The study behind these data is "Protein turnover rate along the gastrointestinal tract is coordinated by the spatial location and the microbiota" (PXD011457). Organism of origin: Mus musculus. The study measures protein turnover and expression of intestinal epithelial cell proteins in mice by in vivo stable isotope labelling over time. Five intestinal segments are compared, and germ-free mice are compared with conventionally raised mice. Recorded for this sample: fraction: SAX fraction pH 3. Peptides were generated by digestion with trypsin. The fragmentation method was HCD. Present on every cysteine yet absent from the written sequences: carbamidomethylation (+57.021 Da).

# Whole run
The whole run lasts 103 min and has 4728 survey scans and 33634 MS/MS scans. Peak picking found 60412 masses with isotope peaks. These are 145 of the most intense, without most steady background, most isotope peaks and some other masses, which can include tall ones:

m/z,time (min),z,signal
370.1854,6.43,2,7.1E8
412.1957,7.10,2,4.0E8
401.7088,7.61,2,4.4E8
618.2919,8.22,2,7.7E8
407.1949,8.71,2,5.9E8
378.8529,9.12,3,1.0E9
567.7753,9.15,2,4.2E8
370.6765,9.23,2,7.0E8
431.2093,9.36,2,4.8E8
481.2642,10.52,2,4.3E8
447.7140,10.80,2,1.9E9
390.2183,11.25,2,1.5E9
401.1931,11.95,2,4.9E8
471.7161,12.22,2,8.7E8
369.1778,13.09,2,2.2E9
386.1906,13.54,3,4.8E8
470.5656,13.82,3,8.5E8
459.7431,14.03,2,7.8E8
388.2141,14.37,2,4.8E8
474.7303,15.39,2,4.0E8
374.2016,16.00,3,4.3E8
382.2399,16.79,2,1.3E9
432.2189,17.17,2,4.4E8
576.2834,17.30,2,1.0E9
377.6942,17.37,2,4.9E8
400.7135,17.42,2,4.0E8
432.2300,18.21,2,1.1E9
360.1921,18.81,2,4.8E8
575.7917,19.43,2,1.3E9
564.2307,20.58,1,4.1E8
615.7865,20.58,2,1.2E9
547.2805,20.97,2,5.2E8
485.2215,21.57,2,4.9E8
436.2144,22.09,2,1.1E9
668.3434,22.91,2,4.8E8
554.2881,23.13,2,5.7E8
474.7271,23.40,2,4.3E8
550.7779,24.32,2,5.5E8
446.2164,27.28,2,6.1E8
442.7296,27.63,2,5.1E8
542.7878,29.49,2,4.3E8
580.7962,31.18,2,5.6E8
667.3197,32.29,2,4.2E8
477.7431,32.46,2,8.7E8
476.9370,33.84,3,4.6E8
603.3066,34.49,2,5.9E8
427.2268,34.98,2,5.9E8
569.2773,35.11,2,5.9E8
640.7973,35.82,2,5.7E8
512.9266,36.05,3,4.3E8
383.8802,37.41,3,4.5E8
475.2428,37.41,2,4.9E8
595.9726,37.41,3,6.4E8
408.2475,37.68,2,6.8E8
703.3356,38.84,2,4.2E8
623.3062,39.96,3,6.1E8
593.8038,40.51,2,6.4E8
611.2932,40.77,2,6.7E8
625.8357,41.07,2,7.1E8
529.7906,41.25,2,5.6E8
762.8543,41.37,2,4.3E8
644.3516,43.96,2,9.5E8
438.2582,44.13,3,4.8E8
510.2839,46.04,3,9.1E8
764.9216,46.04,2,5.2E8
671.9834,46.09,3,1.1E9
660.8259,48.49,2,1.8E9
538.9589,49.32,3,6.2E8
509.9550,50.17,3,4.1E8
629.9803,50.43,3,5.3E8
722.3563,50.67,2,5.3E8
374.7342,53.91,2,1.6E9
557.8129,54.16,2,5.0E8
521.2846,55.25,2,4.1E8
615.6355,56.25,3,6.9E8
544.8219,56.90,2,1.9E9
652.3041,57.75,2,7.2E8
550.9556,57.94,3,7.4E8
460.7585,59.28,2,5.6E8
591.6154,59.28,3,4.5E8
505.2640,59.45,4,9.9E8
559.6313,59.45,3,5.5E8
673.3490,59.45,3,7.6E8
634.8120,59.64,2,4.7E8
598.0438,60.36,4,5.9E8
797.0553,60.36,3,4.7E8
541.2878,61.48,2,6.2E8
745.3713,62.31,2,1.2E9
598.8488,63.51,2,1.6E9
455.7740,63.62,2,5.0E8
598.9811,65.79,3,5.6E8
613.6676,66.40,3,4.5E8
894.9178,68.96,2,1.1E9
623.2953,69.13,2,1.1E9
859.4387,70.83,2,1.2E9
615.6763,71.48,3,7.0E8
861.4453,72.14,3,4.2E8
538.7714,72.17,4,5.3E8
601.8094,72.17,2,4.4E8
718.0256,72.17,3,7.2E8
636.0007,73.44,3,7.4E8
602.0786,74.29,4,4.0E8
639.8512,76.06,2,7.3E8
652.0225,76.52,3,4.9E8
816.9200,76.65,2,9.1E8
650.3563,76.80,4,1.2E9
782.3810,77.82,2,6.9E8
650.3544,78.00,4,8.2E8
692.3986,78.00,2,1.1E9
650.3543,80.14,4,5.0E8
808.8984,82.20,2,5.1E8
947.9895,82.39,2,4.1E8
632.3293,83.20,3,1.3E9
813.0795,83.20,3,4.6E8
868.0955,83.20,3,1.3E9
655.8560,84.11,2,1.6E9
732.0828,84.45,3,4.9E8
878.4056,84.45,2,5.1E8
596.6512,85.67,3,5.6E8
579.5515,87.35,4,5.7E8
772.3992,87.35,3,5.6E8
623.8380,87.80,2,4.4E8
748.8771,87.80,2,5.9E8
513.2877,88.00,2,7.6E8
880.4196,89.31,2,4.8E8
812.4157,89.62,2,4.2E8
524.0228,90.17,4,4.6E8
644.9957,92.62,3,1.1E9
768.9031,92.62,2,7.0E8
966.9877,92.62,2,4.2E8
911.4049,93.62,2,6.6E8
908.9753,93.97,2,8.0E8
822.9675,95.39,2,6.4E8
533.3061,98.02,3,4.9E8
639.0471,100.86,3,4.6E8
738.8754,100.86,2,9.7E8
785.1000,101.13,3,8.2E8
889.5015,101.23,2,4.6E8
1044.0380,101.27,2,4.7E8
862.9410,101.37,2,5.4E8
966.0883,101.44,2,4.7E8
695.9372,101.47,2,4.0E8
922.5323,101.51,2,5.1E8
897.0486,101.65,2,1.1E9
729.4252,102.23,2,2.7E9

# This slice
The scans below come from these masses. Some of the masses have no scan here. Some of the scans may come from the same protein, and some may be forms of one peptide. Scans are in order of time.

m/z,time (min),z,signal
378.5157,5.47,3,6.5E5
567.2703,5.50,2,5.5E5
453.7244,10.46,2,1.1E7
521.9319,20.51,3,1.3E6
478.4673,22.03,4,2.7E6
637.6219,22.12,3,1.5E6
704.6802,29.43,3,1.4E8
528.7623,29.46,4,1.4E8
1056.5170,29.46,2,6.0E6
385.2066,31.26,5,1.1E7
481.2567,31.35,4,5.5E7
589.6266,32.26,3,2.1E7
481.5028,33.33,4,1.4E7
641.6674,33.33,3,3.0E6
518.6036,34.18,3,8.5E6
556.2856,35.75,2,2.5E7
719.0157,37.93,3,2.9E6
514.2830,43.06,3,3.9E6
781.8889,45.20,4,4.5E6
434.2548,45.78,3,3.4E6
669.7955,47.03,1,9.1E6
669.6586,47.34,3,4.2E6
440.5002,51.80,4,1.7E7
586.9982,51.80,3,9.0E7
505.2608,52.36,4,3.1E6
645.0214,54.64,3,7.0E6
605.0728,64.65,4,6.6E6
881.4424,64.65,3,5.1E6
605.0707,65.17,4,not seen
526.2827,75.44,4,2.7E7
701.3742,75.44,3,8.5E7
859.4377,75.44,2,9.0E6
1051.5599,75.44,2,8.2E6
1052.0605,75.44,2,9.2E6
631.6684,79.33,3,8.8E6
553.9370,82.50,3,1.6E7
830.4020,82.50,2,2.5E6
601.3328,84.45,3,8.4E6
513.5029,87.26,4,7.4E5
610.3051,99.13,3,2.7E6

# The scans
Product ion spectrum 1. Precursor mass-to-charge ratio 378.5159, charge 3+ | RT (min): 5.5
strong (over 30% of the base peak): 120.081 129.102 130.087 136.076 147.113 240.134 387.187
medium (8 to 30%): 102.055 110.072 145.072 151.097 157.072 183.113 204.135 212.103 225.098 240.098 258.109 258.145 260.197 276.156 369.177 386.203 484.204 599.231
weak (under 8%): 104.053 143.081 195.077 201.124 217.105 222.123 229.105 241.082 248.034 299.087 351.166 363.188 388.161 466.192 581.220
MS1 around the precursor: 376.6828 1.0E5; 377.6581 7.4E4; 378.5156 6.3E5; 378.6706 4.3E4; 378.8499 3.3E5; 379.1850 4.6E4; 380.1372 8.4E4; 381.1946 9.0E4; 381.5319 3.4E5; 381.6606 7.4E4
First choice: EKEDDLQEK
Estimated probability: 98%
Close rivals: none found
Explained peaks:
ion	m/z
y1	147.113
y2	276.156
b2	258.145
b3	387.187
y1-H2O	129.102
y1-NH3	130.087
y3-H2O	386.203
b2-H2O	240.134
b3-H2O	369.177
b4-H2O	484.204
b5-H2O	599.231
a1	102.055
int. QE-H2O	240.098
int. QE	258.109

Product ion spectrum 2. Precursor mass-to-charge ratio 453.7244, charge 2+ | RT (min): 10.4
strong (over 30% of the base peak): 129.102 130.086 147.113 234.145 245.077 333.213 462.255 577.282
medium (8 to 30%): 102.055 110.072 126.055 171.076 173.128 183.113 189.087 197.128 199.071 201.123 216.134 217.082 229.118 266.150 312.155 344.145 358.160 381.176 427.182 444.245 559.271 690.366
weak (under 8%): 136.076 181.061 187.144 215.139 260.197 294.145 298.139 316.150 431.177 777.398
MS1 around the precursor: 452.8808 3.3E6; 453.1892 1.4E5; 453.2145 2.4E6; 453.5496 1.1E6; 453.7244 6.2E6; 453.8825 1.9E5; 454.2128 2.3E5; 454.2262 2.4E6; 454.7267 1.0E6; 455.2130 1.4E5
First choice: ESLDEVSK
Estimated probability: 99%
Close rivals: none found
Explained peaks:
ion	m/z
y1	147.113
y2	234.145
y3	333.213
y4	462.255
y5	577.282
y6	690.366
y7	777.398
b2	217.082
y1-H2O	129.102
y1-NH3	130.086
y2-H2O	216.134
y4-H2O	444.245
y5-H2O	559.271
b2-H2O	199.071
b3-H2O	312.155
b4-H2O	427.182
a1	102.055
a2	189.087
int. SL-CO	173.128
int. SL-H2O	183.113
int. SL	201.123
int. LD	229.118
int. DE	245.077
int. SLD-H2O	298.139
int. SLD	316.150
int. DEV	344.145
int. LDE	358.160
int. DEVS	431.177

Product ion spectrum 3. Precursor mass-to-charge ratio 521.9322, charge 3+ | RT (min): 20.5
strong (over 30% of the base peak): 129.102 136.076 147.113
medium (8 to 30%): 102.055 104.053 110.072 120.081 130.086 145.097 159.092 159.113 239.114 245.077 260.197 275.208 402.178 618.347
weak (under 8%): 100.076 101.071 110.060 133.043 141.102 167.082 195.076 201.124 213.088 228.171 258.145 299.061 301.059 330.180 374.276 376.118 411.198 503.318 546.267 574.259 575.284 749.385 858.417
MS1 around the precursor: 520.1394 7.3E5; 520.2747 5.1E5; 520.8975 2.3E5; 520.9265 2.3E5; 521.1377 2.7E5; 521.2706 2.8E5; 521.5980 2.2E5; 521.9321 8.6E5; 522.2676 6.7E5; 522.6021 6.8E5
First choice: ATTHYLQMDEVKK
Estimated probability: 99%
Close rivals: none found
Explained peaks:
ion	m/z
y1	147.113
y2	275.208
y3	374.276
y4	503.318
y5	618.347
y6	749.385
b4	411.198
b5	574.259
y1-H2O	129.102
y1-NH3	130.086
a2	145.097
a5	546.267
int. VK	228.171
int. TH	239.114
int. DE	245.077
int. MDE	376.118
int. THY	402.178
immonium Q	101.071
immonium E	102.055
immonium M	104.053
immonium H	110.072
immonium Y	136.076

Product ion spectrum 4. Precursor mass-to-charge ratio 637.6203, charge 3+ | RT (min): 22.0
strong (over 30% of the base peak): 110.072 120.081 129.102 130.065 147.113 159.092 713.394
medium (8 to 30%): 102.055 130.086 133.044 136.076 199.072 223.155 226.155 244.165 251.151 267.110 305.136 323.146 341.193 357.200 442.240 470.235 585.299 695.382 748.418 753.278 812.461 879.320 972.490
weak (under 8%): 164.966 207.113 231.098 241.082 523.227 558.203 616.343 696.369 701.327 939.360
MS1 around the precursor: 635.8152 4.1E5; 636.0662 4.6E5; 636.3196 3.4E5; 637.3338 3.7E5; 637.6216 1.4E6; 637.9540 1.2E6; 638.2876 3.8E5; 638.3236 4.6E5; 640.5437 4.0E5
First choice: ANHEADDWCVPSREPK
Estimated probability: 99%
Close rivals: none found
Explained peaks:
ion	m/z
y1	147.113
y2	244.165
y5	616.343
y6	713.394
y6(2+)	357.200
y7	812.461
y8	972.490
b3	323.146
b5	523.227
b7	753.278
b8	939.360
y1-H2O	129.102
y1-NH3	130.086
y2-H2O	226.155
y6-H2O	695.382
y6-NH3	696.369
b3-H2O	305.136
int. HE	267.110
int. PSR	341.193
int. PSRE	470.235
immonium E	102.055
immonium H	110.072
immonium C(cam)	133.044
immonium W	159.092

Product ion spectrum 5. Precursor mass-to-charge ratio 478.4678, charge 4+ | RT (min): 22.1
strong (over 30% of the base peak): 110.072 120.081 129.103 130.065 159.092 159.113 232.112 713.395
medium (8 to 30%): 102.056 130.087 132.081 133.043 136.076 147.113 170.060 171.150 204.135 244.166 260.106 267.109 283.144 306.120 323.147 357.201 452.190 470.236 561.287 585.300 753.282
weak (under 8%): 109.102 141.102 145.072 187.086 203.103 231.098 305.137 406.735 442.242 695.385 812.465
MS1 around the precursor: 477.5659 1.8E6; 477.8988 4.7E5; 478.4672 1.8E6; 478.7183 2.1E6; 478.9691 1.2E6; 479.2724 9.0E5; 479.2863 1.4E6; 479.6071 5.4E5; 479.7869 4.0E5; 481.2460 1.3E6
Same neutral mass as scan 4, in a different charge state and at about the same time. The peaks in common include scan 4's b3, b7, y1, y2, y6, y6(2+) and y7.
First choice: ANHEADDWCVPSREPK
Estimated probability: 90%
Close rivals: none found
Explained peaks:
ion	m/z
y1	147.113
y2	244.166
y6	713.395
y6(2+)	357.201
y7	812.465
y7(2+)	406.735
b3	323.147
b4	452.190
b7	753.282
y1-H2O	129.103
y1-NH3	130.087
y6-H2O	695.385
b3-H2O	305.137
b3-NH3	306.120
int. CV-CO	232.112
int. CV	260.106
int. HE	267.109
int. PSRE	470.236
immonium E	102.056
immonium H	110.072
immonium C(cam)	133.043
immonium W	159.092

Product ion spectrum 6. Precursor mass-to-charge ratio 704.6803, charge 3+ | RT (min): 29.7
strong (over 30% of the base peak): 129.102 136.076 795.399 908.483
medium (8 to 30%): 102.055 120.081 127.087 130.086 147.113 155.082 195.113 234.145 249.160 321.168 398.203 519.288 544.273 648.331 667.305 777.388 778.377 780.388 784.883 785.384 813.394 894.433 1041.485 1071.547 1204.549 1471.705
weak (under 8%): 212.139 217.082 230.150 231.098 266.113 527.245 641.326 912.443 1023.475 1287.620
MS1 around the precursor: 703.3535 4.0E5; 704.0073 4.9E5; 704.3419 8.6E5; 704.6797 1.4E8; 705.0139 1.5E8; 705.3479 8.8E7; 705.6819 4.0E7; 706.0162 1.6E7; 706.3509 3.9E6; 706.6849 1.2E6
First choice: KTEQGPPSSEYIFERESK
Estimated probability: 99%
Close rivals: none found
Explained peaks:
ion	m/z
y1	147.113
y2	234.145
y4	519.288
y5	648.331
y6	795.399
y6(2+)	398.203
y7	908.483
y8	1071.547
y10	1287.620
y12	1471.705
y13(2+)	784.883
y14(2+)	813.394
b2	230.150
b5	544.273
b6	641.326
b6(2+)	321.168
b9	912.443
b10	1041.485
b11	1204.549
y1-H2O	129.102
y1-NH3	130.086
y6-H2O	777.388
y6-NH3	778.377
b2-H2O	212.139
b5-NH3	527.245
b9-H2O	894.433
b10-H2O	1023.475
int. GP-CO	127.087
int. GP	155.082
int. PP	195.113
int. SE	217.082
int. TE	231.098
immonium E	102.055
immonium F	120.081
immonium Y	136.076
y13(2+) iso1	785.384

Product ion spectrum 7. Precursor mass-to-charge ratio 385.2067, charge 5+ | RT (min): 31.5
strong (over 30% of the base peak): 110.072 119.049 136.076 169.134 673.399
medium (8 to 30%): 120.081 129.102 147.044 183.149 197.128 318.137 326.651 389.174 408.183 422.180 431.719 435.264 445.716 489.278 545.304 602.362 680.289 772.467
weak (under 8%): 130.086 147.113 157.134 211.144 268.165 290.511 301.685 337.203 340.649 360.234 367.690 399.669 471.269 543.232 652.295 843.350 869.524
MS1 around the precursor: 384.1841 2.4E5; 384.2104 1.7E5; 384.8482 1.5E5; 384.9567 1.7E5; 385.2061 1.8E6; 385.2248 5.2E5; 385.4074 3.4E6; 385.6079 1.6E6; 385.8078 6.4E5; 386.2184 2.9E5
First choice: YGAHNYHPLPVALERGK
Estimated probability: 98%
Close rivals: none found
Explained peaks:
ion	m/z
y1	147.113
y3	360.234
y4	489.278
y5	602.362
y5(2+)	301.685
y6	673.399
y6(2+)	337.203
y7	772.467
y8	869.524
y8(2+)	435.264
y8(3+)	290.511
b5	543.232
b7	843.350
b7(2+)	422.180
y1-H2O	129.102
y1-NH3	130.086
y4-H2O	471.269
int. PV-CO	169.134
int. PL-CO	183.149
int. PV	197.128
int. PL	211.144
int. PVA	268.165
immonium H	110.072
immonium Y	136.076

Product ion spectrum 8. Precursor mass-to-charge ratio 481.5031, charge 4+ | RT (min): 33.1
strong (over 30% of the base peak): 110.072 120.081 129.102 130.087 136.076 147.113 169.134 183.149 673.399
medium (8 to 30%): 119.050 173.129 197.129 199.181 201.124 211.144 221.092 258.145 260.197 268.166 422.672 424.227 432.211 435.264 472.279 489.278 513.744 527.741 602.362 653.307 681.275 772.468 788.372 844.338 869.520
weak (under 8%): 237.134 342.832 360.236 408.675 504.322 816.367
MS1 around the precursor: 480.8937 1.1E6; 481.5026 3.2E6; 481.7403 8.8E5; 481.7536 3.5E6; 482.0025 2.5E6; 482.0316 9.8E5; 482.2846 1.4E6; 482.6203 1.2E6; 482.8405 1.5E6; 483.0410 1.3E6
Relative to scan 7, the neutral mass is about 0.99 Da heavier. The peaks in common include scan 7's y1, y3, y4, y5, y6, y7, y8 and y8(2+). Moved by the same mass, divided by the ion's charge: that scan's b7 to 844.338, b7(2+) to 422.672.
First choice: YGAHN(deam)YHPLPVALERGK
Estimated probability: 90%
Close rivals: none found
Explained peaks:
ion	m/z
y1	147.113
y3	360.236
y4	489.278
y5	602.362
y6	673.399
y7	772.468
y8	869.520
y8(2+)	435.264
b2	221.092
b7	844.338
b7(2+)	422.672
b9(2+)	527.741
y1-H2O	129.102
y1-NH3	130.087
int. PV-CO	169.134
int. PL-CO	183.149
int. PV	197.129
int. PL	211.144
int. PVA	268.166
immonium H	110.072
immonium Y	136.076

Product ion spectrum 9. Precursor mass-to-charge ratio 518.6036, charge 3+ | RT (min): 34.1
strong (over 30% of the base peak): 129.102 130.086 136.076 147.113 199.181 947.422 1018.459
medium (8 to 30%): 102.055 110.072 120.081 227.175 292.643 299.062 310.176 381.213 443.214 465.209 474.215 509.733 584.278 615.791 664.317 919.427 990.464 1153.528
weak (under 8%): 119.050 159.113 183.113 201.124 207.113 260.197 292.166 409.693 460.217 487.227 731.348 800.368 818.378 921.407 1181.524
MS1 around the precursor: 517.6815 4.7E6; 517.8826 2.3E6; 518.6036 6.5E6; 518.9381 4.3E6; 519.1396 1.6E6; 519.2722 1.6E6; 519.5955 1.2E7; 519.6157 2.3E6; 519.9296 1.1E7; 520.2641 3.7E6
First choice: IIPGSRADFSEAYK
Estimated probability: 90%
Close rivals: none found
Explained peaks:
ion	m/z
y1	147.113
y2	310.176
y3	381.213
y11(2+)	615.791
y12(2+)	664.317
y12(3+)	443.214
b2	227.175
y1-H2O	129.102
y1-NH3	130.086
y2-H2O	292.166
a2	199.181
int. PGSRAD	584.278
immonium E	102.055
immonium F	120.081
immonium Y	136.076

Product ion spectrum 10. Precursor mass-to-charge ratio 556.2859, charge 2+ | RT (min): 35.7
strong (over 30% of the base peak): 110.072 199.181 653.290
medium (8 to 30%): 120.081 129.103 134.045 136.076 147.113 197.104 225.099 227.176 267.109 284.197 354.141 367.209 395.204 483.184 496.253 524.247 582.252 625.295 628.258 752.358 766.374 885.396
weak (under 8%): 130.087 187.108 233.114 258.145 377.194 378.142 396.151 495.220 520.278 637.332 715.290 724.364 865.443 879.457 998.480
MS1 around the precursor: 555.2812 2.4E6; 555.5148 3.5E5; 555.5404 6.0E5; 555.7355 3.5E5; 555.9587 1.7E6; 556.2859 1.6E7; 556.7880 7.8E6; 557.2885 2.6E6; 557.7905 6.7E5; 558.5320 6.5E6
First choice: ILGISHEEVD
Estimated probability: 99%
Close rivals: none found
Explained peaks:
ion	m/z
y1	134.045
y2	233.114
y5	628.258
y6	715.290
y8	885.396
y9	998.480
b2	227.176
b3	284.197
b8	879.457
a2	199.181
int. GIS	258.145
int. SHE	354.141
int. HEE-H2O	378.142
int. GISH	395.204
int. HEE	396.151
int. SHEE	483.184
int. HEEV	495.220
immonium H	110.072

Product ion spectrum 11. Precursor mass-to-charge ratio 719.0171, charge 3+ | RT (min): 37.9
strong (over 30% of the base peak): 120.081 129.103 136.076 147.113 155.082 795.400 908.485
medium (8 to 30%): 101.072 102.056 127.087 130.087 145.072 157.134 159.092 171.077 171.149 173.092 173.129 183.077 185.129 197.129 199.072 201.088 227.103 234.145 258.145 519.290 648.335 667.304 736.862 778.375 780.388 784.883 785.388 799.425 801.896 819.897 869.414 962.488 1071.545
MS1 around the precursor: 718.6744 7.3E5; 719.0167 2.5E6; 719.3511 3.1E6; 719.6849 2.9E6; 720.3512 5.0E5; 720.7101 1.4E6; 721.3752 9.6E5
First choice: (carb)-KTEQGPPSSEYIFERESK
Estimated probability: 25%
Close rivals: none found
Explained peaks:
ion	m/z
y1	147.113
y2	234.145
y4	519.290
y5	648.335
y6	795.400
y7	908.485
y8	1071.545
y13(2+)	784.883
y1-H2O	129.103
y1-NH3	130.087
y3-H2O(2+)	173.092
y6-NH3	778.375
b6-NH3	667.304
int. GP-CO	127.087
int. GP	155.082
immonium Q	101.072
immonium E	102.056
immonium F	120.081
immonium Y	136.076
y13(2+) iso1	785.388

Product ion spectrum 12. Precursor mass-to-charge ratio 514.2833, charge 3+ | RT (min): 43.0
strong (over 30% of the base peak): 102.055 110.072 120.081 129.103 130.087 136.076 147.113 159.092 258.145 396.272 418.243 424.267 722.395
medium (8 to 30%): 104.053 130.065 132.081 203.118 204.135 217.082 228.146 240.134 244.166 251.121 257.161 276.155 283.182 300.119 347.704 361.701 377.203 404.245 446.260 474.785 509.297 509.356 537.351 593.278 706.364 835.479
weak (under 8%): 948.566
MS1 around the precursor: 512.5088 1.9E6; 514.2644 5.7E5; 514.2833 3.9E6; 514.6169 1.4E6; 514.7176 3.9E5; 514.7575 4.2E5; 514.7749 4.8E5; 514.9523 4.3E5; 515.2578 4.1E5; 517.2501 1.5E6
First choice: HSRIVELLSETEK
Estimated probability: 99%
Close rivals: none found
Explained peaks:
ion	m/z
y1	147.113
y2	276.155
y3	377.203
y5	593.278
y6	706.364
b6	722.395
b6(2+)	361.701
b7	835.479
b7(2+)	418.243
b8	948.566
b8(2+)	474.785
y1-H2O	129.103
y1-NH3	130.087
y2-H2O	258.145
b9-H2O(2+)	509.297
int. SE	217.082
immonium E	102.055
immonium H	110.072

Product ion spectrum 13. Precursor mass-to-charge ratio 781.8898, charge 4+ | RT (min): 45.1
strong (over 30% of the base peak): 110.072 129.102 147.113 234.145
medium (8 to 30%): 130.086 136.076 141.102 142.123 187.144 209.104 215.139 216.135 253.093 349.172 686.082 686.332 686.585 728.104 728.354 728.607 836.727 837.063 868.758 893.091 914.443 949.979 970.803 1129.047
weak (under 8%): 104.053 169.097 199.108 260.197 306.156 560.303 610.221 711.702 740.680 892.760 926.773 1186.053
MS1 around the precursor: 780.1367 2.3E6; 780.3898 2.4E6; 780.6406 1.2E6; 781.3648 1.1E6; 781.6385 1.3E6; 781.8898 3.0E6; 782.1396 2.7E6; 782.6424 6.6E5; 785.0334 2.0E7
First choice: ITPAHDQNDYEVGQRHRLEAISIMDSK at M+1
Estimated probability: 60%
Close rivals: none found
Explained peaks:
ion	m/z
y1	147.113
y2	234.145
y3	349.172
y22(3+)	868.758
y23(3+)	914.443
y25(4+)	728.104
b2	215.139
y1-H2O	129.102
y1-NH3	130.086
y2-H2O	216.135
a2	187.144
int. PA-CO	141.102
int. PA	169.097
int. TP	199.108
int. AH	209.104
int. HD	253.093
int. PAH	306.156
immonium M	104.053
immonium H	110.072
immonium Y	136.076
y25(4+) iso1	728.354
y25(4+) iso2	728.607

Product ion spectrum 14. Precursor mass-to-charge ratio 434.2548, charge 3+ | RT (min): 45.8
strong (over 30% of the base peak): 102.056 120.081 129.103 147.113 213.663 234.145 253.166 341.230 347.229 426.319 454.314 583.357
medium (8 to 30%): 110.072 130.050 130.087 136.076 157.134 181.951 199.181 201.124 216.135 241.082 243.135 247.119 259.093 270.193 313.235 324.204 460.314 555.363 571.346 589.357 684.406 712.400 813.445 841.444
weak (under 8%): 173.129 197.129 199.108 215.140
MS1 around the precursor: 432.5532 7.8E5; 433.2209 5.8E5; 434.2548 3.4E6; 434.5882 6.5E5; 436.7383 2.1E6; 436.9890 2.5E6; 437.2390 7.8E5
First choice: LRALEEELLSK
Estimated probability: 99%
Close rivals: none found
Explained peaks:
ion	m/z
y1	147.113
y2	234.145
y3	347.229
y4	460.314
y5	589.357
b2	270.193
b3	341.230
b4	454.314
b5	583.357
b6	712.400
b7	841.444
y1-H2O	129.103
y1-NH3	130.087
y2-H2O	216.135
y5-H2O	571.346
b2-NH3	253.166
b3-NH3	324.204
a3	313.235
a4	426.319
a5	555.363
a6	684.406
a7	813.445
int. LS-CO	173.129
int. LS	201.124
int. LE-CO	215.140
int. EE-H2O	241.082
int. LE	243.135
int. EE	259.093
immonium E	102.056

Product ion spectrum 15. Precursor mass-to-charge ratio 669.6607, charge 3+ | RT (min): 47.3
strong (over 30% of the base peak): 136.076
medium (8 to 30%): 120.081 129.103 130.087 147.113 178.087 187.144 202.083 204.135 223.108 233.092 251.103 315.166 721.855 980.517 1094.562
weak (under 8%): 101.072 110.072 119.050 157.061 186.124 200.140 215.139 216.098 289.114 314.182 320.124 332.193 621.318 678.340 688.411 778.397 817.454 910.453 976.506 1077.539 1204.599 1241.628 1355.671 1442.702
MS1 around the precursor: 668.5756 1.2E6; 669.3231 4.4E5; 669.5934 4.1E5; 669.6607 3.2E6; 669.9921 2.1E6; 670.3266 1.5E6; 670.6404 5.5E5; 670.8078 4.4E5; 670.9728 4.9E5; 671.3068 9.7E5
First choice: YSSNLSNFNYERSLQGK
Estimated probability: 99%
Close rivals: none found
Explained peaks:
ion	m/z
y1	147.113
y2	204.135
y3	332.193
y6	688.411
y7	817.454
y8	980.517
y9	1094.562
y10	1241.628
y10(2+)	621.318
y11	1355.671
y11(2+)	678.340
y12	1442.702
y12(2+)	721.855
y13(2+)	778.397
b2	251.103
y1-H2O	129.103
y1-NH3	130.087
y2-H2O	186.124
y3-H2O	314.182
y3-NH3	315.166
y9-NH3	1077.539
b2-H2O	233.092
b3-H2O	320.124
a2	223.108
int. SN	202.083
int. SSN	289.114
immonium Q	101.072
immonium F	120.081
immonium Y	136.076

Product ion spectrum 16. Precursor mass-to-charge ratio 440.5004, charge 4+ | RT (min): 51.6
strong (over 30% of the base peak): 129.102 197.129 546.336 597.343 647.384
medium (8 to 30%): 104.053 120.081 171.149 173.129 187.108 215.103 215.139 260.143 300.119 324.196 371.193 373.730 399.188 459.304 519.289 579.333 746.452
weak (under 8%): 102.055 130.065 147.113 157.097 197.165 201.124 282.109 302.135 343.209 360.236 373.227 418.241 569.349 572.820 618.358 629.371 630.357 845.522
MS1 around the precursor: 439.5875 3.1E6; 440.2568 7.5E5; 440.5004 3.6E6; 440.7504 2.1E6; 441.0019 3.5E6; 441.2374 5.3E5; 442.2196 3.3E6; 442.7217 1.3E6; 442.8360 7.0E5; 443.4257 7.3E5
First choice: ELMKLPSDVVTSVRGK
Estimated probability: 99%
Close rivals: none found
Explained peaks:
ion	m/z
y1	147.113
y3	360.236
y4	459.304
y5	546.336
y6	647.384
y6(2+)	324.196
y7	746.452
y7(2+)	373.730
y8	845.522
y11(2+)	572.820
b14(3+)	519.289
y1-H2O	129.102
y2-NH3	187.108
y3-NH3	343.209
y6-NH3	630.357
b5-H2O	597.343
a1	102.055
a2	215.139
int. VT-CO	173.129
int. VT	201.124
int. DV	215.103
int. MK	260.143
int. PSD-H2O	282.109
int. PSD	300.119
int. SDV	302.135
int. LMK	373.227
int. PSDV	399.188
immonium M	104.053

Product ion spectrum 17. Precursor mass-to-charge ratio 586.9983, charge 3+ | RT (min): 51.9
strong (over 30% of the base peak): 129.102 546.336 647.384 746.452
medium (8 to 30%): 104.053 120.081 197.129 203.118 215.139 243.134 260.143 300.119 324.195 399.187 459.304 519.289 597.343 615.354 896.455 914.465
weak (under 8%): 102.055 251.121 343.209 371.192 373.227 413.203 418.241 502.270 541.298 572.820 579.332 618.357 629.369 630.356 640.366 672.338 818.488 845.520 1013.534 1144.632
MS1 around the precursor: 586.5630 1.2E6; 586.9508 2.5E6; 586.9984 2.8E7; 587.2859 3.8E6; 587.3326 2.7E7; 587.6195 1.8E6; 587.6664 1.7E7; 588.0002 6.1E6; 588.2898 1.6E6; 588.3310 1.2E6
Same neutral mass as scan 16, in a different charge state and at about the same time. Shared peaks include scan 16's y4, y5, y6, y6(2+), y7, y8 and y11(2+).
First choice: ELMKLPSDVVTSVRGK
Estimated probability: 99%
Close rivals: none found
Explained peaks:
ion	m/z
y4	459.304
y5	546.336
y6	647.384
y6(2+)	324.195
y7	746.452
y8	845.520
y11	1144.632
y11(2+)	572.820
b2	243.134
b4	502.270
b5	615.354
b8	914.465
b9	1013.534
y1-H2O	129.102
y3-NH3	343.209
y6-NH3	630.356
b5-H2O	597.343
b8-H2O	896.455
a1	102.055
a2	215.139
int. MK	260.143
int. PSD	300.119
int. LMK	373.227
int. PSDV	399.187
int. LPSD	413.203
immonium M	104.053

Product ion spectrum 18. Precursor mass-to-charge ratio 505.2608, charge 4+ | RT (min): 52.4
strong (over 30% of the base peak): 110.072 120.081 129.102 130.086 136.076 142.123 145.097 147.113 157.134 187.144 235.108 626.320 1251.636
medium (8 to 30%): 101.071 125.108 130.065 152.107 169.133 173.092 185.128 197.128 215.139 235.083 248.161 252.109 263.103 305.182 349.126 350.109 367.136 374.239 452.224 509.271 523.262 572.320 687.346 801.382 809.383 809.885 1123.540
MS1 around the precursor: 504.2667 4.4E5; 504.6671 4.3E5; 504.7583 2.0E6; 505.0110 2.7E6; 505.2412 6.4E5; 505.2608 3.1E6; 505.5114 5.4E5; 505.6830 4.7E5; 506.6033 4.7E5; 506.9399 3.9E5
First choice: LTAIDNHPMNRMLGFGTK at M+2
Estimated probability: 90%
Close rivals: none found
Explained peaks:
ion	m/z
y1	147.113
y2	248.161
y3	305.182
y5	509.271
y11	1251.636
y11(2+)	626.320
y14(2+)	809.383
b2	215.139
y1-H2O	129.102
y1-NH3	130.086
b2-H2O	197.128
a2	187.144
int. TA-CO	145.097
int. AI-CO	157.134
int. TA	173.092
int. AI	185.128
int. NH	252.109
int. DNH	367.136
immonium H	110.072
immonium F	120.081
y14(2+) iso1	809.885

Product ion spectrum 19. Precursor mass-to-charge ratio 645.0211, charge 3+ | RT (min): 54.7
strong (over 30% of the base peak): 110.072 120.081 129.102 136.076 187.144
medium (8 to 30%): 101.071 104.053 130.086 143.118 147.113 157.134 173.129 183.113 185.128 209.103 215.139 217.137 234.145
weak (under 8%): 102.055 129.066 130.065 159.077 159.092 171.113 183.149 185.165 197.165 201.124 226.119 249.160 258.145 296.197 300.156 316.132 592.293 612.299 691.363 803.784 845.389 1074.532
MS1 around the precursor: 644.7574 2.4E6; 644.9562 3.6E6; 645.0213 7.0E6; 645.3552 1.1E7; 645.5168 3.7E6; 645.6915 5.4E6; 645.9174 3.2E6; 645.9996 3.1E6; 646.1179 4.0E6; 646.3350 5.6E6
First choice: KLGELTGTVKESLDEVSK
Estimated probability: 60%
Close rivals: none found
Explained peaks:
ion	m/z
y1	147.113
y2	234.145
y1-H2O	129.102
y1-NH3	130.086
immonium E	102.055

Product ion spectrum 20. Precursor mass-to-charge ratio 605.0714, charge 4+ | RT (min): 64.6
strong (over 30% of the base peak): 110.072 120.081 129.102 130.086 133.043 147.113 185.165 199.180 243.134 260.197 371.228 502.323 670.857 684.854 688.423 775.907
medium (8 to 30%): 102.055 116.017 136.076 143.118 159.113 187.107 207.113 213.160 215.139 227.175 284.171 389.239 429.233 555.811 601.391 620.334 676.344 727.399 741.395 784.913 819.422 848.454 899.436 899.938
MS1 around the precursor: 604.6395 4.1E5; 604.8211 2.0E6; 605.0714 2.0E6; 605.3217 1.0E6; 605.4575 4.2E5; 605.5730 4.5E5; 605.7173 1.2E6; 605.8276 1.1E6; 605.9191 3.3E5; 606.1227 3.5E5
First choice: LLTARHFRDEELSCSVLELK at M+1
Estimated probability: 99%
Close rivals: none found
Explained peaks:
ion	m/z
y1	147.113
y2	260.197
y3	389.239
y4	502.323
y5	601.391
y6	688.423
y7	848.454
b2	227.175
b9(2+)	555.811
b10(2+)	620.334
b11(2+)	684.854
b12(2+)	741.395
b13(2+)	784.913
y1-H2O	129.102
y1-NH3	130.086
y3-H2O	371.228
b11-NH3(2+)	676.344
b13-H2O(2+)	775.907
b15-H2O(2+)	899.436
b15-NH3(2+)	899.938
a2	199.180
int. SV-CO	159.113
int. VL-CO	185.165
int. SV	187.107
int. VL	213.160
int. LT	215.139
int. EL	243.134
int. SVLE	429.233
immonium E	102.055
immonium H	110.072
immonium F	120.081
immonium C(cam)	133.043

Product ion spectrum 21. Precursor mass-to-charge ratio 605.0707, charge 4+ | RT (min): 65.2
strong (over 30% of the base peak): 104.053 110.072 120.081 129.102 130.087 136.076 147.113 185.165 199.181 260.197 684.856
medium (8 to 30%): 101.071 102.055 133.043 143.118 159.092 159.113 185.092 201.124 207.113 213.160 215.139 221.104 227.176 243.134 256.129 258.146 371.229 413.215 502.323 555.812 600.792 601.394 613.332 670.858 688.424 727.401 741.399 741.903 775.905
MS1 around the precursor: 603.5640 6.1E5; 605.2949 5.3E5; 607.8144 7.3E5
First choice: LLTARHFRDEELSCSVLELK at M+1
Estimated probability: 90%
Close rivals: none found
Explained peaks:
ion	m/z
y1	147.113
y2	260.197
y4	502.323
y5	601.394
y6	688.424
b2	227.176
b9(2+)	555.812
b11(2+)	684.856
b12(2+)	741.399
y1-H2O	129.102
y1-NH3	130.087
y3-H2O	371.229
b13-H2O(2+)	775.905
a2	199.181
int. VL-CO	185.165
int. LS	201.124
int. VL	213.160
int. LT	215.139
int. EL	243.134
immonium E	102.055
immonium H	110.072
immonium F	120.081
immonium C(cam)	133.043
b12(2+) iso1	741.903

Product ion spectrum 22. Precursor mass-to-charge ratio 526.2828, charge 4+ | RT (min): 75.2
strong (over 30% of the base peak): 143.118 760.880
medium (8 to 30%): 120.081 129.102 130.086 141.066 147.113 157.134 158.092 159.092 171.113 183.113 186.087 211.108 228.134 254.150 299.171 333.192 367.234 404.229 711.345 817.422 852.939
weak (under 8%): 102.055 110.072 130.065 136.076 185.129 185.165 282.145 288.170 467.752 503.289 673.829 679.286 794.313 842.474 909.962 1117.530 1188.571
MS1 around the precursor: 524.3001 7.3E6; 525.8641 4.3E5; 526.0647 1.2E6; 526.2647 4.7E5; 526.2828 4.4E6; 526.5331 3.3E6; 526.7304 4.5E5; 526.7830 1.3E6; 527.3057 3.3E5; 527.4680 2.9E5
First choice: GLLNAIVIRETKDCDAWK
Estimated probability: 99%
Close rivals: none found
Explained peaks:
ion	m/z
y1	147.113
y2	333.192
y3	404.229
y5	679.286
y6	794.313
y11(2+)	711.345
y12(2+)	760.880
y13(2+)	817.422
y14(2+)	852.939
y15(2+)	909.962
b2	171.113
y1-H2O	129.102
y1-NH3	130.086
a2	143.118
int. AI-CO	157.134
int. NA-CO	158.092
int. AI	185.129
int. NA	186.087
int. LN	228.134
int. LNA	299.171
immonium E	102.055
immonium W	159.092

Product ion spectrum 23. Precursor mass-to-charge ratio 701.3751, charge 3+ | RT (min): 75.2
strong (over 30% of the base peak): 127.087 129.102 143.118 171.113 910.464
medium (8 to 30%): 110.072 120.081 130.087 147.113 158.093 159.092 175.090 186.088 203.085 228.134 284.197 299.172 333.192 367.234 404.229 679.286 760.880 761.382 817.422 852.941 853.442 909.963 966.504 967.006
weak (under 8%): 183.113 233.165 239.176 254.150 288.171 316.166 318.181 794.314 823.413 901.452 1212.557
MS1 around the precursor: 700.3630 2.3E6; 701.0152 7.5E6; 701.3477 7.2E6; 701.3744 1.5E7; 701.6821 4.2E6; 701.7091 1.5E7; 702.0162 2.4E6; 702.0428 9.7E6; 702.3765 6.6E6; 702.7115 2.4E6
The same neutral mass as scan 22, at another charge and at about the same time. Shared peaks include scan 22's y2, y3, y5, y6, y12(2+), y13(2+), y14(2+) and y15(2+).
First choice: GLLNAIVIRETKDCDAWK
Estimated probability: 99%
Close rivals: none found
Explained peaks:
ion	m/z
y1	147.113
y2	333.192
y3	404.229
y5	679.286
y6	794.314
y12(2+)	760.880
y13(2+)	817.422
y14(2+)	852.941
y15(2+)	909.963
y16(2+)	966.504
b2	171.113
b3	284.197
y1-H2O	129.102
y1-NH3	130.087
y2-NH3	316.166
y15-NH3(2+)	901.452
a2	143.118
int. NA-CO	158.093
int. NA	186.088
int. LN	228.134
int. LNA	299.172
immonium W	159.092
y12(2+) iso1	761.382
y14(2+) iso1	853.442
y15(2+) iso1	910.464
y16(2+) iso1	967.006

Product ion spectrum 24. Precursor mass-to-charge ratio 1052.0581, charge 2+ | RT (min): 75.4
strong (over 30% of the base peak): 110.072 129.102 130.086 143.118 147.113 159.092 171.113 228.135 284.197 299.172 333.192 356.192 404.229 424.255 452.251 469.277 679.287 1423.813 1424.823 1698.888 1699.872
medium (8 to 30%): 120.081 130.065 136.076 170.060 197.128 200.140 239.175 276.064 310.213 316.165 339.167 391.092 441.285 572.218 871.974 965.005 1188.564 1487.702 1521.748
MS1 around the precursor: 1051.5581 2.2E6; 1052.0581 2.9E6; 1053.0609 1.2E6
First choice: GLLNAIVIRETKDCDAWK at M+1
Estimated probability: 90%
Close rivals: none found
Explained peaks:
ion	m/z
y1	147.113
y2	333.192
y3	404.229
y5	679.287
b2	171.113
b3	284.197
b5	469.277
b15	1698.888
y1-H2O	129.102
y1-NH3	130.086
y2-NH3	316.165
b5-NH3	452.251
a2	143.118
a5	441.285
int. LN-CO	200.140
int. LN	228.135
int. DC	276.064
int. LNA	299.172
int. DCD	391.092
immonium W	159.092

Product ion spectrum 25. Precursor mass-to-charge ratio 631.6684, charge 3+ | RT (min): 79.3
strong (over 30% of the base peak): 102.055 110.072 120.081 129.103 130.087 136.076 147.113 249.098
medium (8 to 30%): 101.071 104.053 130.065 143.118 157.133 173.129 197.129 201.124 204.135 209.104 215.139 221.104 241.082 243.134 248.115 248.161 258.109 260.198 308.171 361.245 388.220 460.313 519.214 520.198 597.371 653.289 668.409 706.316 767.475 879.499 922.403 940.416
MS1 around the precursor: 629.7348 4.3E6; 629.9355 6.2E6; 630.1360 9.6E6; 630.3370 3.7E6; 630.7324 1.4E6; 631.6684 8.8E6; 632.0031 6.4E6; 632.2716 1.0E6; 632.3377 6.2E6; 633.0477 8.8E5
First choice: QHMGTLLSEEVAHVLTK
Estimated probability: 90%
Close rivals: none found
Explained peaks:
ion	m/z
y1	147.113
y2	248.161
y3	361.245
y4	460.313
y5	597.371
y6	668.409
y7	767.475
y1-H2O	129.103
y1-NH3	130.087
y8-NH3	879.499
b2-H2O	248.115
b2-NH3	249.098
a1	101.071
int. VAH	308.171
immonium E	102.055
immonium M	104.053
immonium H	110.072

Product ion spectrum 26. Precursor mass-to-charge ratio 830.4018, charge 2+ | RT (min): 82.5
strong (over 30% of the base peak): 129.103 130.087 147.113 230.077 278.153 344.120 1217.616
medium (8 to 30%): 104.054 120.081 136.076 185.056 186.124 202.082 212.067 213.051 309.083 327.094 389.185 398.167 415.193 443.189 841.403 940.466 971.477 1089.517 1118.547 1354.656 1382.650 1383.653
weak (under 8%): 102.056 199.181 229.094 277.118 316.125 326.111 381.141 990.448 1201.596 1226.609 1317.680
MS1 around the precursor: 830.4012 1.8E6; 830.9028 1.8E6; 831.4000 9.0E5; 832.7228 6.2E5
First choice: DNNVVFNRFFEMK
Estimated probability: 99%
Close rivals: none found
Explained peaks:
ion	m/z
y1	147.113
y2	278.153
y7	971.477
y8	1118.547
y9	1217.616
b2	230.077
b3	344.120
b4	443.189
b11	1382.650
y1-H2O	129.103
y1-NH3	130.087
y3-H2O	389.185
b2-H2O	212.067
b2-NH3	213.051
b3-H2O	326.111
b3-NH3	327.094
b9-NH3	1089.517
a2	202.082
a3	316.125
a4	415.193
a11	1354.656
int. NN	229.094
int. FE	277.118
immonium E	102.056
immonium M	104.054
immonium F	120.081
b11 iso1	1383.653

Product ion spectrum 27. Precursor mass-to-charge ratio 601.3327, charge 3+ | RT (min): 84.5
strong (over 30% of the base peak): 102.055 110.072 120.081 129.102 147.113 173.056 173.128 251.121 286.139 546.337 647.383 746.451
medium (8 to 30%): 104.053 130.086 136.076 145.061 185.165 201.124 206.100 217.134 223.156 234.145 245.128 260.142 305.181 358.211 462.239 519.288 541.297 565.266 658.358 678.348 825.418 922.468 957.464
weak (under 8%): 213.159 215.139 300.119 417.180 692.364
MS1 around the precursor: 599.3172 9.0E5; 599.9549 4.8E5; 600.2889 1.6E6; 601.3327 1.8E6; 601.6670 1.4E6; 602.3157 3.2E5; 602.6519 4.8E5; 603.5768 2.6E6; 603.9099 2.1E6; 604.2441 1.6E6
Relative to scan 17, the neutral mass is about 43.00 Da heavier. Recurring here: scan 17's y5, y6 and y7. Shifted by that mass: scan 17's b2 to 286.139, b5 to 658.358, b8 to 957.464.
First choice: (carb)-ELMKLPSDVVTSVRGK
Estimated probability: 90%
Close rivals: none found
Explained peaks:
ion	m/z
y1	147.113
y5	546.337
y6	647.383
y7	746.451
b1	173.056
b2	286.139
b3	417.180
b5	658.358
b8	957.464
y1-H2O	129.102
y1-NH3	130.086
b7-NH3	825.418
a1	145.061
int. PSD	300.119
immonium E	102.055
immonium M	104.053

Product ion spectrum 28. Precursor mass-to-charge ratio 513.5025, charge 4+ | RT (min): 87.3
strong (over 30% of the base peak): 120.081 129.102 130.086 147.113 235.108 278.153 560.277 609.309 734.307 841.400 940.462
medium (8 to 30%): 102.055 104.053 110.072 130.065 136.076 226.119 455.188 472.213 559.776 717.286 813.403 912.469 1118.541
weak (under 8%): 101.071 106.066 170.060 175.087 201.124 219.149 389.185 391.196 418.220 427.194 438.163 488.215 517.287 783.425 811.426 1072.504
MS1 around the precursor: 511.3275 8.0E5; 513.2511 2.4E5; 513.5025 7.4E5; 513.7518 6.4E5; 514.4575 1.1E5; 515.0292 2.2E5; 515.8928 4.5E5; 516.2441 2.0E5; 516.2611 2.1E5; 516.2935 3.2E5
First choice: DFKDNNVVFNRFFEMK at M+1
Estimated probability: 90%
Close rivals: none found
Explained peaks:
ion	m/z
y1	147.113
y2	278.153
y8	1118.541
y8(2+)	559.776
y9(2+)	609.309
b3	391.196
b6	734.307
y1-H2O	129.102
y1-NH3	130.086
y3-H2O	389.185
b4-H2O	488.215
b6-NH3	717.286
b13-H2O(2+)	813.403
a2	235.108
int. FNR	418.220
int. KDNN	472.213
int. VFNR	517.287
immonium E	102.055
immonium M	104.053
immonium F	120.081
y8(2+) iso1	560.277

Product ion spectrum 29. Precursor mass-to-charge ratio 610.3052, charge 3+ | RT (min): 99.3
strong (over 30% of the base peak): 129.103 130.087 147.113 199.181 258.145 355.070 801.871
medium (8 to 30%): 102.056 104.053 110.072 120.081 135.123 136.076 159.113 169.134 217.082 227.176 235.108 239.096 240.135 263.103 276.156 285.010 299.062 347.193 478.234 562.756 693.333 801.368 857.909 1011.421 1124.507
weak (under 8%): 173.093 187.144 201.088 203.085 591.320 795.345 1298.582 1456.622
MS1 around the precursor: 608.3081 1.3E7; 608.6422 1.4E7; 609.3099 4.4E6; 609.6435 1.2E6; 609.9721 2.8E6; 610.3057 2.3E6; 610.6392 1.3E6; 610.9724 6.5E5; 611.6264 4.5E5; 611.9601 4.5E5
First choice: ILSEMRSQYEIMAEK at M+1
Estimated probability: 90%
Close rivals: none found
Explained peaks:
ion	m/z
y1	147.113
y2	276.156
y3	347.193
y4	478.234
y5	591.320
y11(2+)	693.333
y13(2+)	801.368
y14(2+)	857.909
b2	227.176
y1-H2O	129.103
y1-NH3	130.087
y2-H2O	258.145
a2	199.181
int. AE-CO	173.093
int. AE	201.088
int. MA	203.085
int. SE	217.082
immonium E	102.056
immonium M	104.053
immonium Y	136.076
y13(2+) iso1	801.871

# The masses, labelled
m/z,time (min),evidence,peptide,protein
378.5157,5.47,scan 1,EKEDDLQEK,Akap9
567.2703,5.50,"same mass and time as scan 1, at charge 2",EKEDDLQEK,Akap9
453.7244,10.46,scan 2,ESLDEVSK,Timm44
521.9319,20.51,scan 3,ATTHYLQMDEVKK,Gvin1
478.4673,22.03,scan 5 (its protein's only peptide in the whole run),ANHEADDWCVPSREPK,Pdk1 (rests on one peptide)
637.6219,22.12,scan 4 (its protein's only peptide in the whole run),ANHEADDWCVPSREPK,Pdk1 (rests on one peptide)
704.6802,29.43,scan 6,KTEQGPPSSEYIFERESK,Oat
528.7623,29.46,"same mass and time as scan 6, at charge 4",KTEQGPPSSEYIFERESK,Oat
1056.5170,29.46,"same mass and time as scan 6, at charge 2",KTEQGPPSSEYIFERESK,Oat
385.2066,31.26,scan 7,YGAHNYHPLPVALERGK,Oat
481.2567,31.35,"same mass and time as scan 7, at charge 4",YGAHNYHPLPVALERGK,Oat
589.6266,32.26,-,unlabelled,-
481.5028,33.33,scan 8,YGAHN(deam)YHPLPVALERGK,Oat
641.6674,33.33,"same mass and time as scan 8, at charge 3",YGAHN(deam)YHPLPVALERGK,Oat
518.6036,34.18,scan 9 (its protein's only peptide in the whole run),IIPGSRADFSEAYK,Cnp (rests on one peptide)
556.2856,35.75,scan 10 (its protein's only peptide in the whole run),ILGISHEEVD,Bcl2l14 (rests on one peptide)
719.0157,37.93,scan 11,(carb)-KTEQGPPSSEYIFERESK (only a guess),"Oat, if the peptide is right"
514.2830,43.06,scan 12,HSRIVELLSETEK,Akap9
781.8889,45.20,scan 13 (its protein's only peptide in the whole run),ITPAHDQNDYEVGQRHRLEAISIMDSK at M+1 (uncertain),"Vars1, if the peptide is right (rests on one peptide)"
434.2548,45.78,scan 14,LRALEEELLSK,Akap9
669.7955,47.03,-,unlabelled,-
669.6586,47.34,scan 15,YSSNLSNFNYERSLQGK,Api5
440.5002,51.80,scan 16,ELMKLPSDVVTSVRGK,Oat
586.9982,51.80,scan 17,ELMKLPSDVVTSVRGK,Oat
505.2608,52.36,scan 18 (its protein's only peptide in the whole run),LTAIDNHPMNRMLGFGTK at M+2,Bcl2l14 (rests on one peptide)
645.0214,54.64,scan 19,KLGELTGTVKESLDEVSK (uncertain),"Timm44, if the peptide is right"
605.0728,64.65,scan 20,LLTARHFRDEELSCSVLELK at M+1,Serpina3k
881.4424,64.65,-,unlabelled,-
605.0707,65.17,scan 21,LLTARHFRDEELSCSVLELK at M+1,Serpina3k
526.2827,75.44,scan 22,GLLNAIVIRETKDCDAWK,Oat
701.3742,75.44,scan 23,GLLNAIVIRETKDCDAWK,Oat
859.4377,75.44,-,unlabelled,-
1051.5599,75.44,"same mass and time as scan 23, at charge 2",GLLNAIVIRETKDCDAWK,Oat
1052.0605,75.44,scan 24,GLLNAIVIRETKDCDAWK at M+1,Oat
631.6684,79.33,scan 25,QHMGTLLSEEVAHVLTK,Gvin1
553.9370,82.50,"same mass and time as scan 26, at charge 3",DNNVVFNRFFEMK,Timm44
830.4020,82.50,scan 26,DNNVVFNRFFEMK,Timm44
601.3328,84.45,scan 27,(carb)-ELMKLPSDVVTSVRGK,Oat
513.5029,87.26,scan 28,DFKDNNVVFNRFFEMK at M+1,Timm44
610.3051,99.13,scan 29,ILSEMRSQYEIMAEK at M+1,Krt19 (or a close relative)

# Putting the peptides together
- Scans 1, 12 and 14: 3 peptides of A-kinase anchor protein 9 (Akap9, Q70FJ1). These scans cover residues 740-748, 872-882 and 3247-3259 of its 3797 residues.
- Scans 2, 26 and 28: 3 peptides of Mitochondrial import inner membrane translocase subunit TIM44 (Timm44, O35857). These scans cover residues 131-138 and 247-262 of its 452 residues. Scan 19 may belong here too.
- Scans 3 and 25: 2 peptides of Interferon-induced very large GTPase 1 (Gvin1, Q80SU7). These scans cover residues 782-798 and 822-834 of its 2427 residues.
- Scans 6, 7, 8, 16, 17, 22, 23, 24 and 27: 4 peptides of Ornithine aminotransferase, mitochondrial (Oat, P29758). These scans cover residues 32-66 and 359-392 of its 439 residues. Scan 11 may belong here too.
- Scans 10 and 18: 2 peptides of Apoptosis facilitator Bcl-2-like protein 14 (Bcl2l14, Q9CPT0). These scans cover residues 283-300 and 319-328 of its 328 residues.